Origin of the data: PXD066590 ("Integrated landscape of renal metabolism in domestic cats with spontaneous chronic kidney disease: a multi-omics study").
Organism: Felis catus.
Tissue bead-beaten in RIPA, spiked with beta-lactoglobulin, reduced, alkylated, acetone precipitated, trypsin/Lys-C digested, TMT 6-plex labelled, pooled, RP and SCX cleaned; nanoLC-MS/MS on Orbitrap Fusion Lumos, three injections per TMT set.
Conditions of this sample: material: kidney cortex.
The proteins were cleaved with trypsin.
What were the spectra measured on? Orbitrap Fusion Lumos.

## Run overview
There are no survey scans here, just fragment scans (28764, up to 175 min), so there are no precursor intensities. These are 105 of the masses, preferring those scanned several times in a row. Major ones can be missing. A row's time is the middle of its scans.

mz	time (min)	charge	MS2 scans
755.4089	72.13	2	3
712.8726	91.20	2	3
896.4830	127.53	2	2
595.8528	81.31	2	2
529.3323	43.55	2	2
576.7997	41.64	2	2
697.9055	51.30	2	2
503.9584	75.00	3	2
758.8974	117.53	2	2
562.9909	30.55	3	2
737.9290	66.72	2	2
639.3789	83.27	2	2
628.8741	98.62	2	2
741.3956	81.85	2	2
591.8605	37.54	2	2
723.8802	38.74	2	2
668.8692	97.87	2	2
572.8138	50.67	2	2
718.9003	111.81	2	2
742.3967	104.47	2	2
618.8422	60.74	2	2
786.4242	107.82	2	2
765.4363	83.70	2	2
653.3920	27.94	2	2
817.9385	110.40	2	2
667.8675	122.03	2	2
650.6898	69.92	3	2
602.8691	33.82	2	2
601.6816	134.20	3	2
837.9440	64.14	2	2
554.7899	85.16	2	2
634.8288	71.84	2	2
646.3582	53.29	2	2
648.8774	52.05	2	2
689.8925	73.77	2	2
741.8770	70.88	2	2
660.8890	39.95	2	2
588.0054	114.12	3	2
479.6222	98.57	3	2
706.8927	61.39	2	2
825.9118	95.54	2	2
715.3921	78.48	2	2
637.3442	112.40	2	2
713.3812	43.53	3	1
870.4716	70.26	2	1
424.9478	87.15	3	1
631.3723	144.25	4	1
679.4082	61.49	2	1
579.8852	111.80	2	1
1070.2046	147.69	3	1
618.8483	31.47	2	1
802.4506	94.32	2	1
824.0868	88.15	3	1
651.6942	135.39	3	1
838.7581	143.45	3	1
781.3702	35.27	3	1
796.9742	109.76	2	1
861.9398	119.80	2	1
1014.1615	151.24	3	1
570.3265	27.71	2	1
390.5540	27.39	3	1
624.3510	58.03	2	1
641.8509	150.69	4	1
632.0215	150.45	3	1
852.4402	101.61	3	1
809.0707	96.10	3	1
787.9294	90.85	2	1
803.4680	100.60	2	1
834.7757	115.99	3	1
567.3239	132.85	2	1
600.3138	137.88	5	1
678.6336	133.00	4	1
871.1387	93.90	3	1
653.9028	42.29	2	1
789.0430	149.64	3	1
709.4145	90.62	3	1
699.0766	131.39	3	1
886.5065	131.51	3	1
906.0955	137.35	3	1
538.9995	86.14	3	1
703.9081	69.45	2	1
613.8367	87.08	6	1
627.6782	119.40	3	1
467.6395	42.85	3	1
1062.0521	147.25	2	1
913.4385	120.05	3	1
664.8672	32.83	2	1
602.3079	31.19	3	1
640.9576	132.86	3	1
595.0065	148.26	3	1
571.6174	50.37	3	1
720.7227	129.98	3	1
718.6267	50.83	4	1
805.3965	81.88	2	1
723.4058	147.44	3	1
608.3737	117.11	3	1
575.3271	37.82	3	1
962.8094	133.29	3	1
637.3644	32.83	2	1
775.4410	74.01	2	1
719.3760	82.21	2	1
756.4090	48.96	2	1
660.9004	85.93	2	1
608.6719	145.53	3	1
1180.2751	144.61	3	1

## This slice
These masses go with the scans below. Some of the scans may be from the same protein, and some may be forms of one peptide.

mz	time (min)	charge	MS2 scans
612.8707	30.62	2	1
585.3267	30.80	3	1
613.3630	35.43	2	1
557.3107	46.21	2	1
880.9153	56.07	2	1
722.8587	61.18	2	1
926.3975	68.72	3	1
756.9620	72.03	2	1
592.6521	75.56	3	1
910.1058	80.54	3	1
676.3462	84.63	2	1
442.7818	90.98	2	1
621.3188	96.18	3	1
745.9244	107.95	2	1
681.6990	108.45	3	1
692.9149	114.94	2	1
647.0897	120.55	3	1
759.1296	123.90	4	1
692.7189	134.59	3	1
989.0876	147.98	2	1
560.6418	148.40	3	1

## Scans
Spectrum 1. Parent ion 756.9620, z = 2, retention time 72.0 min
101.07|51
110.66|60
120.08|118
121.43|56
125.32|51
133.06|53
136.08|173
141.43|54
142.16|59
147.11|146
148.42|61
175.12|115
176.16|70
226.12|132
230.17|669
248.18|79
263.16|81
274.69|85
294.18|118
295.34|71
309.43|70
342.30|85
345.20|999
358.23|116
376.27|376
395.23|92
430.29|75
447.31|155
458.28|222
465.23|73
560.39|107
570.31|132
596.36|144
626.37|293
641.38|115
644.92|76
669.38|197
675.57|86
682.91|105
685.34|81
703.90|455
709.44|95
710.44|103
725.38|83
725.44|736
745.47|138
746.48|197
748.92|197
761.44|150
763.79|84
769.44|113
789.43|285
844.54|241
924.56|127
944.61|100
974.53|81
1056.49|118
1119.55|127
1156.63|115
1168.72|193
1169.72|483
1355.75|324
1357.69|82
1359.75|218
Ranking:
- [TMT6plex]-DPQVVGQLAK[TMT6plex] (0.99)
Source protein: Succinate--CoA ligase [GDP-forming] subunit beta, mitochondrial (SUCLG2, A0ABI7W7C0)
Identified fragments: imm(Q) 101.07, intact tag 230.17, b1 345.20, y1 376.27, y2-NH3 430.29, y2 447.31, y3 560.39, b3 570.31, a4 641.38, b4 669.38, y5 745.47, y6 844.54, y9 1168.72

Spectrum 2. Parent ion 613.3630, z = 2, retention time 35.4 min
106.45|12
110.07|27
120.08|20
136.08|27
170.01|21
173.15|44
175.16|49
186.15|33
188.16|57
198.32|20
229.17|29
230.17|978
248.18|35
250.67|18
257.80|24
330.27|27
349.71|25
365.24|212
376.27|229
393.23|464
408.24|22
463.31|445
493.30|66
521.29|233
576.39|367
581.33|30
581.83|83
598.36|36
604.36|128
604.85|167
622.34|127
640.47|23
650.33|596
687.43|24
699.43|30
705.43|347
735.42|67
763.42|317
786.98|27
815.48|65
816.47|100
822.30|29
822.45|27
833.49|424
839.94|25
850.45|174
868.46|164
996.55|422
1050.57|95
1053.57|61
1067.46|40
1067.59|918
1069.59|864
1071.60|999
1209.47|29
Ranking: unidentified

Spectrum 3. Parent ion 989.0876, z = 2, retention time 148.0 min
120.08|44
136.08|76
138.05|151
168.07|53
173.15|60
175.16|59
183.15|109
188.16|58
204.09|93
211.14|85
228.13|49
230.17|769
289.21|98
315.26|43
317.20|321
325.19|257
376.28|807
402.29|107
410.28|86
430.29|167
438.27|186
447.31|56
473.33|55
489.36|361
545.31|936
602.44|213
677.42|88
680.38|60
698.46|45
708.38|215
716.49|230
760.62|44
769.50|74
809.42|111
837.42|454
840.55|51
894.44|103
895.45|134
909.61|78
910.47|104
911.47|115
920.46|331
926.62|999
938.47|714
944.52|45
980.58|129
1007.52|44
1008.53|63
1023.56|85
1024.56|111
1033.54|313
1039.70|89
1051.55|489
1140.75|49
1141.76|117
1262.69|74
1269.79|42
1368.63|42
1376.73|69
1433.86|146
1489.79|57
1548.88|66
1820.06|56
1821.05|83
Ranking:
- [TMT6plex]-SIDYETIPINLIK[TMT6plex] (0.99)
Source protein: maleylacetoacetate isomerase (GSTZ1, A0ABI7ZNH4)
Identified fragments: imm(Y) 136.08, int IP-CO 183.15, int IP 211.14, int IN 228.13, intact tag 230.17, a1 289.21, b1 317.20, int PIN 325.19, y1 376.28, a2 402.29, b2 430.29, int IPIN 438.27, y2 489.36, b3 545.31, y3 602.44, a4 680.38, b4 708.38, y4 716.49, a5 809.42, b5 837.42, a6 910.47, a6 isotope 911.47, b6-H2O 920.46, y6 926.62, b6 938.47, precursor-NH3²⁺ 980.58, a7 1023.56, b7-H2O 1033.54, y7 1039.70, b7 1051.55, y8 1140.75, y9 1269.79

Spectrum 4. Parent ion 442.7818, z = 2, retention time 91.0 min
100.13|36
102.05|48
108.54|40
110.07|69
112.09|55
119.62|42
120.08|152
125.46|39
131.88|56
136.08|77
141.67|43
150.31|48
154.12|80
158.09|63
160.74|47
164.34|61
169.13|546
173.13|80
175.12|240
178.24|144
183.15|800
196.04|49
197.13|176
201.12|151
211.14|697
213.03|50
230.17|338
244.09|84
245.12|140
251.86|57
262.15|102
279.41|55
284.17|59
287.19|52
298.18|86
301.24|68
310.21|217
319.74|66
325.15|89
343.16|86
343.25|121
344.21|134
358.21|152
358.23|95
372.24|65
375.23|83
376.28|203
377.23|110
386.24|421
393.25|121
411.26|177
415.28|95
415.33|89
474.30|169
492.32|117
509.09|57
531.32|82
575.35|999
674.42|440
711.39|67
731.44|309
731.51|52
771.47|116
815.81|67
Ranking: unknown

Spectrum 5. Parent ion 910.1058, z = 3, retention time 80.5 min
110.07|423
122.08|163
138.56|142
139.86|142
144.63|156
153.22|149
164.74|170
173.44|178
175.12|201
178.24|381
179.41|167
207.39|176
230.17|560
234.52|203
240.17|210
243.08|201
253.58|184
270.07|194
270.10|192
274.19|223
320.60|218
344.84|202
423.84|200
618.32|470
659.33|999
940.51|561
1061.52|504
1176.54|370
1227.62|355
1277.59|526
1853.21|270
Ranking:
- [TMT6plex]-WENPALGTESHTDSLQN[Deamidated]GSAEVR (0.90)
Source protein: LIM zinc-binding domain-containing protein (LIMA1, A0ABI8ABU0)
Identified fragments: imm(H) 110.07, y1 175.12, intact tag 230.17, y2 274.19, y6 618.32, b3 659.33, b6 940.51, y10 1061.52, y11 1176.54, b9 1227.62, y12 1277.59

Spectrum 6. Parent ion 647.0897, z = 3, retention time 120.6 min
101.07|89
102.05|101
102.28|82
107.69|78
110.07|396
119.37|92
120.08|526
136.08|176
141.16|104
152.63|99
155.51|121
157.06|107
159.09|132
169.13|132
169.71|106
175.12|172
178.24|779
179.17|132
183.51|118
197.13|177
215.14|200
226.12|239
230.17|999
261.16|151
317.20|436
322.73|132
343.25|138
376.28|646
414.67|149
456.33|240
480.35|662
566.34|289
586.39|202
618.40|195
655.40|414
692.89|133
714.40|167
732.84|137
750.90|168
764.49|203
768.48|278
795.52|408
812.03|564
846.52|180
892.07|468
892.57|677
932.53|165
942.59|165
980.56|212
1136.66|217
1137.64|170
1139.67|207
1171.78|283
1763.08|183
Ranking:
- [TMT6plex]-SPQILPDILK[TMT6plex]K[TMT6plex] (0.98)
Source protein: Cystathionine beta-synthase (CBS, A0ABI7ZK01)
Identified fragments: imm(Q) 101.07, intact tag 230.17, b1 317.20, y1 376.28, y4²⁺ 480.35, y6²⁺ 586.39, b4 655.40, b5 768.48, y10²⁺ 812.03, b7 980.56, y6 1171.78

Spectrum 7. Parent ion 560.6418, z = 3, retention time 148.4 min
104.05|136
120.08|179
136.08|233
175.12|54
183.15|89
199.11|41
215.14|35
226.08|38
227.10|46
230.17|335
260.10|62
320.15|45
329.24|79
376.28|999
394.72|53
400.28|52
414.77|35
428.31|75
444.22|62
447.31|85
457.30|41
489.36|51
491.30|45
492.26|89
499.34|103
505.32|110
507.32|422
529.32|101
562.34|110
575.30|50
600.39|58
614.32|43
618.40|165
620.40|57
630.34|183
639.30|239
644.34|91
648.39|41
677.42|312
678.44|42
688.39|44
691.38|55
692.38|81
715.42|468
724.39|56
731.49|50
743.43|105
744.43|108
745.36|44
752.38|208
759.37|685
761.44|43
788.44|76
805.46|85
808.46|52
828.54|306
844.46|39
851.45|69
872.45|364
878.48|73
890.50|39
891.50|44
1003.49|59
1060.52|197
Ranking:
- [TMT6plex]-GIEDDLMGLMK[TMT6plex] (0.99)
Source protein: Serine/threonine-protein phosphatase CPPED1 (CPPED1, A0ABI7WIN5)
Identified fragments: imm(M) 104.05, intact tag 230.17, y1 376.28, b2 400.28, y2 507.32, b3 529.32, y3 620.40, b4 644.34, y4 677.42, b5 759.37, y5 808.46, a6 844.46, b6 872.45, b7 1003.49, b8 1060.52

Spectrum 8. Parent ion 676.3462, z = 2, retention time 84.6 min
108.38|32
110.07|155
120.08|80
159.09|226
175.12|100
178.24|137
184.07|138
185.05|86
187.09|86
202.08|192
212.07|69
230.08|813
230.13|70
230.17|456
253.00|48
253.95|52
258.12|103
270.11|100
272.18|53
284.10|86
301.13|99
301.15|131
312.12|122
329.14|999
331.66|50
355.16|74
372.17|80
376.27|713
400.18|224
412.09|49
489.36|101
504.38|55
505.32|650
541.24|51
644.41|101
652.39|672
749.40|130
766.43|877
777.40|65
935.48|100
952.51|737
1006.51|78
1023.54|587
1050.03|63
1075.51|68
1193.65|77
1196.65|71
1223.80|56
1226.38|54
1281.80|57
Ranking:
- NDVAWNFEK[TMT6plex] (0.99)
Source protein: Glutathione peroxidase (GPX1, A0ABI7ZUJ8)
Identified fragments: imm(F) 120.08, imm(W) 159.09, a2 202.08, b2-H2O 212.07, b2 230.08, int AW-CO 230.13, intact tag 230.17, int AW 258.12, int WN 301.13, a3 301.15, b3-NH3 312.12, b3 329.14, int AWN 372.17, y1 376.27, b4 400.18, y2 505.32, y3 652.39, y4-NH3 749.40, y4 766.43, y5-NH3 935.48, y5 952.51, y6-NH3 1006.51, y6 1023.54

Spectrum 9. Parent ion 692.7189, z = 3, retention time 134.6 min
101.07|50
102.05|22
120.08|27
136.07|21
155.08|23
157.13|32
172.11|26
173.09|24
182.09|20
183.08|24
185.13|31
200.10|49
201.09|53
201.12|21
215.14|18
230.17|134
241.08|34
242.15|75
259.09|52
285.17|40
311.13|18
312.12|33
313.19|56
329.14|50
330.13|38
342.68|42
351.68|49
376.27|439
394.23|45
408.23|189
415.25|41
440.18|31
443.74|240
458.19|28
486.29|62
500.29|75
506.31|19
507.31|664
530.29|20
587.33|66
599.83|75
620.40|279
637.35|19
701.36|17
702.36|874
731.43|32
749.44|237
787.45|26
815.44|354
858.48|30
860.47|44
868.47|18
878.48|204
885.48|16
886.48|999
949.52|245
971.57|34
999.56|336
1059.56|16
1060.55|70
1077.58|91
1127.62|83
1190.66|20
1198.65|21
Ranking:
- [TMT6plex]-GQATDIAIQAEEIMK[TMT6plex] (0.99)
Source protein: ATP-dependent Clp protease proteolytic subunit (CLPP, A0ABI8ASE6)
Identified fragments: imm(Q) 101.07, imm(E) 102.05, int AT-H2O 155.08, int IA-CO 157.13, int QA-CO 172.11, int AT 173.09, int AE-H2O 183.08, int IA 185.13, int QA 200.10, int AE 201.09, intact tag 230.17, int EE-H2O 241.08, int IQ 242.15, int EE 259.09, int QAE-H2O 311.13, int AEE-H2O 312.12, int AIQ 313.19, int QAE 329.14, int AEE 330.13, y1 376.27, b2 415.25, int QAEE 458.19, b3 486.29, y2 507.31, y7-H2O²⁺ 530.29, b4 587.33, y3 620.40, b5 702.36, y4-H2O 731.43, y4 749.44, a6 787.45, b6 815.44, a7 858.48, y5-H2O 860.47, b7-H2O 868.47, y5 878.48, b7 886.48, y6 949.52, a8 971.57, b8 999.56, y7-H2O 1059.56, y7-NH3 1060.55, y7 1077.58, b9 1127.62, y8 1190.66, b10 1198.65

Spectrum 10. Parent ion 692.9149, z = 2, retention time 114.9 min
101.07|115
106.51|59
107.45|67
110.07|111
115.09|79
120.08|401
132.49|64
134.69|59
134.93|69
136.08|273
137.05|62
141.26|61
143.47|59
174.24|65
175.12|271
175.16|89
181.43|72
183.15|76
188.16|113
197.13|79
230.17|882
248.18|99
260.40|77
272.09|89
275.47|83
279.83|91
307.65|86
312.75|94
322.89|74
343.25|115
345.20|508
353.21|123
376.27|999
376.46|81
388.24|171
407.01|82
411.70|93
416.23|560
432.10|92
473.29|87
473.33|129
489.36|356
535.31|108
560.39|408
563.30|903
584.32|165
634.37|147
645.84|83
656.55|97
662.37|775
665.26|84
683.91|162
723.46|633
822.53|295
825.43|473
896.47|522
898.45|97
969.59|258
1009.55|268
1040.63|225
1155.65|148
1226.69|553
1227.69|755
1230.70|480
Ranking:
- [TMT6plex]-DAFVYAIK[TMT6plex] (0.99)
Source protein: Transmembrane 9 superfamily member (TM9SF3, A0ABI7WYQ7)
Identified fragments: imm(F) 120.08, imm(Y) 136.08, intact tag 230.17, b1 345.20, y1 376.27, a2 388.24, b2 416.23, y2 489.36, a3 535.31, y3 560.39, b3 563.30, a4 634.37, b4 662.37, precursor-H2O²⁺ 683.91, y4 723.46, y5 822.53, b5 825.43, b6 896.47, y6 969.59, b7 1009.55, y7 1040.63

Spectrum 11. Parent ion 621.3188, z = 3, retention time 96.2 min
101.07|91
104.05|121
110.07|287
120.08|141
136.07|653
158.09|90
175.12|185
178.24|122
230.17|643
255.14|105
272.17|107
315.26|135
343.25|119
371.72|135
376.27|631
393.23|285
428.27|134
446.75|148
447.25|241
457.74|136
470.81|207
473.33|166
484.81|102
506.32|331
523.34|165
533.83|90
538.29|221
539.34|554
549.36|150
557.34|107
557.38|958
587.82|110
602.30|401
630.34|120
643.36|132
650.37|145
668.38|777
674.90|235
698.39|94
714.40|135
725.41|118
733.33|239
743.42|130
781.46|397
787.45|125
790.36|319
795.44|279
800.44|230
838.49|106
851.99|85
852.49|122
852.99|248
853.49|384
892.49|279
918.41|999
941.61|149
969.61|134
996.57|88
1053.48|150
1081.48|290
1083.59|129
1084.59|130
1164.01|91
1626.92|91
Ranking:
- [TMT6plex]-EENMGQYIEYK[TMT6plex] (0.99)
Source protein: 15-hydroxyprostaglandin dehydrogenase [NAD(+)] (HIBADH, A0ABI7WT88)
Identified fragments: imm(Q) 101.07, imm(M) 104.05, imm(Y) 136.07, intact tag 230.17, y1 376.27, y2 539.34, b3 602.30, y3-H2O 650.37, y3 668.38, b4 733.33, y4 781.46, b5 790.36, b6 918.41, a7 1053.48, b7 1081.48

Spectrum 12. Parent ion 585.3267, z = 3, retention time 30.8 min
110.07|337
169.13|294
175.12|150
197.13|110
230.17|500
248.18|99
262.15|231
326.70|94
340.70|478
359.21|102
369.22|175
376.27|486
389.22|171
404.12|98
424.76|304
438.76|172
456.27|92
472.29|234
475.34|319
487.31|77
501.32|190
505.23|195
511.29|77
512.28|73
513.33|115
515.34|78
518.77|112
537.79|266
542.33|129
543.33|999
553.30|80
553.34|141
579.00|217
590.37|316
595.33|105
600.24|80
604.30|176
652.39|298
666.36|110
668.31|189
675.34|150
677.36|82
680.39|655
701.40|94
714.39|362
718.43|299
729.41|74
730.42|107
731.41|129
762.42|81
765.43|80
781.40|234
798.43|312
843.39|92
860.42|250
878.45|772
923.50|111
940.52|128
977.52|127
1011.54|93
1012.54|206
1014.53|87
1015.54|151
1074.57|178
Ranking:
- [TMT6plex]-ELAHPVC[Carbamidomethyl]QDVK[TMT6plex] (0.99)
Source protein: tryptophan--tRNA ligase (WARS2, A0ABI7Z8J9)
Identified fragments: imm(H) 110.07, int PV-CO 169.13, int PV 197.13, intact tag 230.17, b4²⁺ 340.70, b1 359.21, y1 376.27, b5²⁺ 389.22, int C[Carbamidomethyl]QD 404.12, b6²⁺ 438.76, b2 472.29, y2 475.34, a3 515.34, b7²⁺ 518.77, y7²⁺ 537.79, b3 543.33, y3 590.37, int PVC[Carbamidomethyl]QD 600.24, a4 652.39, b4 680.39, y4-NH3 701.40, y4 718.43, y5 878.45, y6 977.52, y7 1074.57

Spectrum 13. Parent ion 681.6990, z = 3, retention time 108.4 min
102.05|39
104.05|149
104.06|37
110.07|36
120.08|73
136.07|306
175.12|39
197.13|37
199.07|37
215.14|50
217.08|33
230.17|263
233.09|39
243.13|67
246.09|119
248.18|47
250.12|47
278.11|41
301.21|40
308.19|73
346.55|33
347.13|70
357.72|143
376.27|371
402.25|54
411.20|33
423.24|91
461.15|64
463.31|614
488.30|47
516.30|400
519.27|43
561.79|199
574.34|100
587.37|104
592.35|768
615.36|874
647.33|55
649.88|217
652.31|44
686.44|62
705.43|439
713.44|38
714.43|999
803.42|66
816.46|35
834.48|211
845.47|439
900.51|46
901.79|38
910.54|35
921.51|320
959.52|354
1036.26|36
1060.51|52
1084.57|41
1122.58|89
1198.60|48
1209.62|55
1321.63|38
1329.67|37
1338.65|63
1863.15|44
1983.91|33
Ranking:
- [TMT6plex]-ATNVVMNYSEIESK[TMT6plex] (0.99)
Source protein: ENTH domain-containing protein (CLINT1, A0ABI7WVI9)
Identified fragments: imm(E) 102.05, imm(M) 104.05, imm(Y) 136.07, int SE-H2O 199.07, int EI-CO 215.14, int SE 217.08, intact tag 230.17, int EI 243.13, int MN 246.09, int NY-CO 250.12, int NY 278.11, b1 301.21, y1 376.27, b2 402.25, y2 463.31, a3 488.30, b3 516.30, y3-H2O 574.34, a4 587.37, y3 592.35, b4 615.36, a5 686.44, y4 705.43, b5 714.43, y5-H2O 816.46, y5 834.48, b6 845.47, y6 921.51, b7 959.52, y7 1084.57, b8 1122.58, y8 1198.60, b9 1209.62, b10-NH3 1321.63, b10 1338.65

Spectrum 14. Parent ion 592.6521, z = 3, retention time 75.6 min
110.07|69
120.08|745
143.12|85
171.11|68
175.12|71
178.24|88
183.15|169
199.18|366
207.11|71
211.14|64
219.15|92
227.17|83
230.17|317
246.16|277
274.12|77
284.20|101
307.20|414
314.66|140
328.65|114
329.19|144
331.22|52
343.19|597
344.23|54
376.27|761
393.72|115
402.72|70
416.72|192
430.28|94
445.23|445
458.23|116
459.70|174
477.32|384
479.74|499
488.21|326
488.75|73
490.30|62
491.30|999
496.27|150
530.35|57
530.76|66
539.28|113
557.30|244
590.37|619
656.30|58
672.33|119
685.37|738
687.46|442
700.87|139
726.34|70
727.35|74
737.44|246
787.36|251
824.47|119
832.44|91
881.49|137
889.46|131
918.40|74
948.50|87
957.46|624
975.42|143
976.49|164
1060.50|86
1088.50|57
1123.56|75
Ranking: unknown

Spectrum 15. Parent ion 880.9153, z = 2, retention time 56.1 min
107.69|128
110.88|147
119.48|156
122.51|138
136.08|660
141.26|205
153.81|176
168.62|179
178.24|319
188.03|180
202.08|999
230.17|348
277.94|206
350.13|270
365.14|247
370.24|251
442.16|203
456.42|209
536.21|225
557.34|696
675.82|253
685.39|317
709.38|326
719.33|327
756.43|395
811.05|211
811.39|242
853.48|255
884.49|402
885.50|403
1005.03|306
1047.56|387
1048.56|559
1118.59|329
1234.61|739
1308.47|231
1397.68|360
Ranking:
- [TMT6plex]-EDLM[Oxidation]SEEEPPSPR (0.60)
Source protein: Voltage-dependent T-type calcium channel subunit alpha (CACNA1G, A0ABI8AA35), if the peptide is right
Identified fragments: intact tag 230.17, y7 811.39

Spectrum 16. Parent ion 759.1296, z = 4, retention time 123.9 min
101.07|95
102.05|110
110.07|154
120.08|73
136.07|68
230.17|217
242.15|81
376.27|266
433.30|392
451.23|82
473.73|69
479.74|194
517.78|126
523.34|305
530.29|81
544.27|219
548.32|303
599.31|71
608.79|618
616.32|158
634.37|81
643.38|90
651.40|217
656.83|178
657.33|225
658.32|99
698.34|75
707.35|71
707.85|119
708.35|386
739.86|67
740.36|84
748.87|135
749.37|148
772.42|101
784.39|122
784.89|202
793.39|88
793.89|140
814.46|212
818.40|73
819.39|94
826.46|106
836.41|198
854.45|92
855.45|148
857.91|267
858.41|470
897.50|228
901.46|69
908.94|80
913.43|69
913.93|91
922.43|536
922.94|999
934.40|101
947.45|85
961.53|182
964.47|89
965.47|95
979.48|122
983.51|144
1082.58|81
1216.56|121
Ranking:
- [TMT6plex]-NASNPLAHYDTTAEEILQQC[Carbamidomethyl]DGK[TMT6plex] (0.99)
Source protein: Cystathionine beta-synthase (CBS, A0ABI7ZK01)
Identified fragments: imm(Q) 101.07, imm(E) 102.05, imm(H) 110.07, imm(Y) 136.07, intact tag 230.17, int LQ 242.15, y1 376.27, y2 433.30, y6-H2O²⁺ 473.73, b8²⁺ 517.78, y3 548.32, b9²⁺ 599.31, b4 616.32, b10²⁺ 656.83, b10²⁺ isotope 657.33, b11-H2O²⁺ 698.34, b11²⁺ 707.35, b11²⁺ isotope 707.85, y4 708.35, b12-H2O²⁺ 748.87, b12-H2O²⁺ isotope 749.37, b13-H2O²⁺ 784.39, b13-H2O²⁺ isotope 784.89, b13²⁺ 793.39, b13²⁺ isotope 793.89, y5-H2O 818.40, y5-NH3 819.39, b6 826.46, y5 836.41, b14²⁺ 857.91, b14²⁺ isotope 858.41, b7 897.50, b15-H2O²⁺ 913.43, b15-NH3²⁺ 913.93, b15²⁺ 922.43, b15²⁺ isotope 922.94, y6-NH3 947.45, y6 964.47, y6 isotope 965.47

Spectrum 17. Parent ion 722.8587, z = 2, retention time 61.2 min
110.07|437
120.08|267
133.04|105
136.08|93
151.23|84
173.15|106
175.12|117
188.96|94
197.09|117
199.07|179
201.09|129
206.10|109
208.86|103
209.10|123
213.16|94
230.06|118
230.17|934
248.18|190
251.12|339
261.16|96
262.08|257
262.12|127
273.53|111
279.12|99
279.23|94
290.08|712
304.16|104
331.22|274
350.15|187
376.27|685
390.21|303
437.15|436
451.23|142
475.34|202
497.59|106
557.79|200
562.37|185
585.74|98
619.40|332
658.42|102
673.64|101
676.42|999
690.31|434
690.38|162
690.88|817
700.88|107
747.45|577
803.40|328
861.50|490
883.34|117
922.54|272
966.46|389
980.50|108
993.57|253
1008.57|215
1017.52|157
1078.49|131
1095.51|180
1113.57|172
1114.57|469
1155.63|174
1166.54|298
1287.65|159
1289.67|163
Ranking:
- C[Carbamidomethyl]EFFNAGGSVK[TMT6plex] (0.99)
Source protein: Cystathionine beta-synthase (CBS, A0ABI7ZK01)
Identified fragments: imm(F) 120.08, a1 133.04, intact tag 230.17, a2 262.08, b2 290.08, y1 376.27, b3 437.15, y2 475.34, y3 562.37, y4 619.40, y5 676.42, y6 747.45, y7 861.50, b8 883.34, y8 1008.57, y9 1155.63

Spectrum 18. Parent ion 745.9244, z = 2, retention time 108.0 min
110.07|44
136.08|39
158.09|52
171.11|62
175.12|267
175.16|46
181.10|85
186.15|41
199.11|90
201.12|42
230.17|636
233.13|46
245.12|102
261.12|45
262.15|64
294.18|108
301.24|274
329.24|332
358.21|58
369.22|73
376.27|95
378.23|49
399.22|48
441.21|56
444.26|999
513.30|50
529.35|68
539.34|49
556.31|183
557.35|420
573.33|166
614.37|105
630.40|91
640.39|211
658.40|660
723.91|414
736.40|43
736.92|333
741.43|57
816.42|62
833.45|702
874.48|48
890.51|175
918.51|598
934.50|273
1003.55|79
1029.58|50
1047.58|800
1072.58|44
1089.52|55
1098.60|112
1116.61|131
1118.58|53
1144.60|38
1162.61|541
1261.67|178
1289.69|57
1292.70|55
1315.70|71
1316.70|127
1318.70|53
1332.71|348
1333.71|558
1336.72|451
Ranking:
- [TMT6plex]-VDLTPYPTISR (0.99)
Source protein: maleylacetoacetate isomerase (GSTZ1, A0ABI7ZNH4)
Identified fragments: imm(Y) 136.08, y1-NH3 158.09, int TP-CO 171.11, y1 175.12, int TP-H2O 181.10, int TP 199.11, int IS 201.12, intact tag 230.17, int PY-CO 233.13, y2-NH3 245.12, int PY 261.12, y2 262.15, a1 301.24, b1 329.24, y3-NH3 358.21, int PTIS 399.22, b2 444.26, a3 529.35, b3-H2O 539.34, y5-NH3 556.31, b3 557.35, y5 573.33, a4 630.40, b4-H2O 640.39, b4 658.40, y6 736.40, precursor-H2O²⁺ 736.92, y7-NH3 816.42, y7 833.45, a6 890.51, b6 918.51, y8 934.50, y9-H2O 1029.58, y9 1047.58, b8-H2O 1098.60, b8 1116.61, y10-H2O 1144.60, y10 1162.61

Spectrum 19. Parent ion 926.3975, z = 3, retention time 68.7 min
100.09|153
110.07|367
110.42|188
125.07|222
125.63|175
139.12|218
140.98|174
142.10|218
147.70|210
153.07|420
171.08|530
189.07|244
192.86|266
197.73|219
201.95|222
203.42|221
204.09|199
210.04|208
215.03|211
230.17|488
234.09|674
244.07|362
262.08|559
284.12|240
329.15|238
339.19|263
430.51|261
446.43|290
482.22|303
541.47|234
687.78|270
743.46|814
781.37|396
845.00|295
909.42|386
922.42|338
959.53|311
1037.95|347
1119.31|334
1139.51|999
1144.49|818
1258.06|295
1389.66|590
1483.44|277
Ranking: unassigned

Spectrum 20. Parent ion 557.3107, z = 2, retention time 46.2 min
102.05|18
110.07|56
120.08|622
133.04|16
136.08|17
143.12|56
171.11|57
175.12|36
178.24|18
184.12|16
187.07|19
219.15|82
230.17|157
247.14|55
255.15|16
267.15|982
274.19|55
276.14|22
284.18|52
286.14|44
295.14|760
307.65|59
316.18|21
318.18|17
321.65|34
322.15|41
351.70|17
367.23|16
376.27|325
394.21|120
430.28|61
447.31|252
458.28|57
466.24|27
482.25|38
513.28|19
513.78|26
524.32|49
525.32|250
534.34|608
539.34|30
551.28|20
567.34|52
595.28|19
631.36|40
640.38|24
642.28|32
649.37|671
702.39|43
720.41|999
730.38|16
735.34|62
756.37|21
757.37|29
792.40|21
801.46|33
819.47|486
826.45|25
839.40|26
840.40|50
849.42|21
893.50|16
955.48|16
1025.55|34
Ranking:
- FFVADSAK[TMT6plex] (0.99)
Source protein: Succinate--CoA ligase [GDP-forming] subunit beta, mitochondrial (SUCLG2, A0ABI7W7C0)
Identified fragments: imm(F) 120.08, int VA-CO 143.12, int VA 171.11, int AD 187.07, int FV-CO 219.15, intact tag 230.17, int FV 247.14, a2 267.15, int VAD 286.14, b2 295.14, y4-H2O²⁺ 316.18, int FVA 318.18, y5-H2O²⁺ 351.70, y1 376.27, b3 394.21, y2-NH3 430.28, y2 447.31, y3 534.34, y4-H2O 631.36, y4 649.37, y5-H2O 702.39, y5 720.41, y6-H2O 801.46, y6 819.47

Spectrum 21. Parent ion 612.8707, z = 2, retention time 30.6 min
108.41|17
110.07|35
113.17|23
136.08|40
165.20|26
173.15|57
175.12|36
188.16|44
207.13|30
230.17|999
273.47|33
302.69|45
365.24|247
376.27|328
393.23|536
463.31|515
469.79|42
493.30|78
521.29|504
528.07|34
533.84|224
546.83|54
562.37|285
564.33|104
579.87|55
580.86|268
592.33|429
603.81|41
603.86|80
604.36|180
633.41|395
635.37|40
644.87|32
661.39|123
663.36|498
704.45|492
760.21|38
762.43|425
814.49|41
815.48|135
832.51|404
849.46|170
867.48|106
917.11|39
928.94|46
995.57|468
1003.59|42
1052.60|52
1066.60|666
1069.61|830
Ranking:
- [TMT6plex]-YQAAVSK[TMT6plex] (0.99)
Source protein: LIM zinc-binding domain-containing protein (LIMA1, A0ABI8ABU0)
Identified fragments: imm(Y) 136.08, intact tag 230.17, a1 365.24, y1 376.27, b1 393.23, y2 463.31, a2 493.30, b2 521.29, y3 562.37, a3 564.33, b3 592.33, precursor-H2O²⁺ 603.86, precursor-NH3²⁺ 604.36, y4 633.41, a4 635.37, b4 663.36, y5 704.45, b5 762.43, y6-H2O 814.49, y6-NH3 815.48, y6 832.51, b6 849.46

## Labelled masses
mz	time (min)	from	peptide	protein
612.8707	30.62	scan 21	[TMT6plex]-YQAAVSK[TMT6plex]	LIMA1
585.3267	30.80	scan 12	[TMT6plex]-ELAHPVC[Carbamidomethyl]QDVK[TMT6plex]	WARS2
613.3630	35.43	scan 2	no label	-
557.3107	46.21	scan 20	FFVADSAK[TMT6plex]	SUCLG2
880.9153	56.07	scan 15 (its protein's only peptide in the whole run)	[TMT6plex]-EDLM[Oxidation]SEEEPPSPR (uncertain)	CACNA1G, if the peptide is right (rests on one peptide)
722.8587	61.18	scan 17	C[Carbamidomethyl]EFFNAGGSVK[TMT6plex]	CBS
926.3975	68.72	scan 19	no label	-
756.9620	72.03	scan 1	[TMT6plex]-DPQVVGQLAK[TMT6plex]	SUCLG2
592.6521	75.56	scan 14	no label	-
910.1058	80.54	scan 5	[TMT6plex]-WENPALGTESHTDSLQN[Deamidated]GSAEVR	LIMA1
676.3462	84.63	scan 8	NDVAWNFEK[TMT6plex]	GPX1
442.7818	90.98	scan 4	no label	-
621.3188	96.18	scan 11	[TMT6plex]-EENMGQYIEYK[TMT6plex]	HIBADH
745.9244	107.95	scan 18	[TMT6plex]-VDLTPYPTISR	GSTZ1
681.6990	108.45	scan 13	[TMT6plex]-ATNVVMNYSEIESK[TMT6plex]	CLINT1
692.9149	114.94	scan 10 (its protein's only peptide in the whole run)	[TMT6plex]-DAFVYAIK[TMT6plex]	TM9SF3 (rests on one peptide)
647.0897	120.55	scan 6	[TMT6plex]-SPQILPDILK[TMT6plex]K[TMT6plex]	CBS
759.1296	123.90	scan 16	[TMT6plex]-NASNPLAHYDTTAEEILQQC[Carbamidomethyl]DGK[TMT6plex]	CBS
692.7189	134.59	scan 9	[TMT6plex]-GQATDIAIQAEEIMK[TMT6plex]	CLPP
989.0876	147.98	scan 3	[TMT6plex]-SIDYETIPINLIK[TMT6plex]	GSTZ1
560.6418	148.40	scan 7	[TMT6plex]-GIEDDLMGLMK[TMT6plex]	CPPED1

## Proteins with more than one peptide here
- Scans 1 and 20: 2 peptides of Succinate--CoA ligase [GDP-forming] subunit beta, mitochondrial (SUCLG2, A0ABI7W7C0). These scans cover residues 59-66 and 109-118 of its 454 residues.
- Scans 3 and 18: 2 peptides of maleylacetoacetate isomerase (GSTZ1, A0ABI7ZNH4). These scans cover residues 29-41 and 179-189 of its 217 residues.
- Scans 5 and 21: 2 peptides of LIM zinc-binding domain-containing protein (LIMA1, A0ABI8ABU0). These scans cover residues 96-118 and 294-300 of its 780 residues.
- Scans 6, 16 and 17: 3 peptides of Cystathionine beta-synthase (CBS, A0ABI7ZK01). These scans cover residues 312-322, 348-358 and 464-486 of its 830 residues.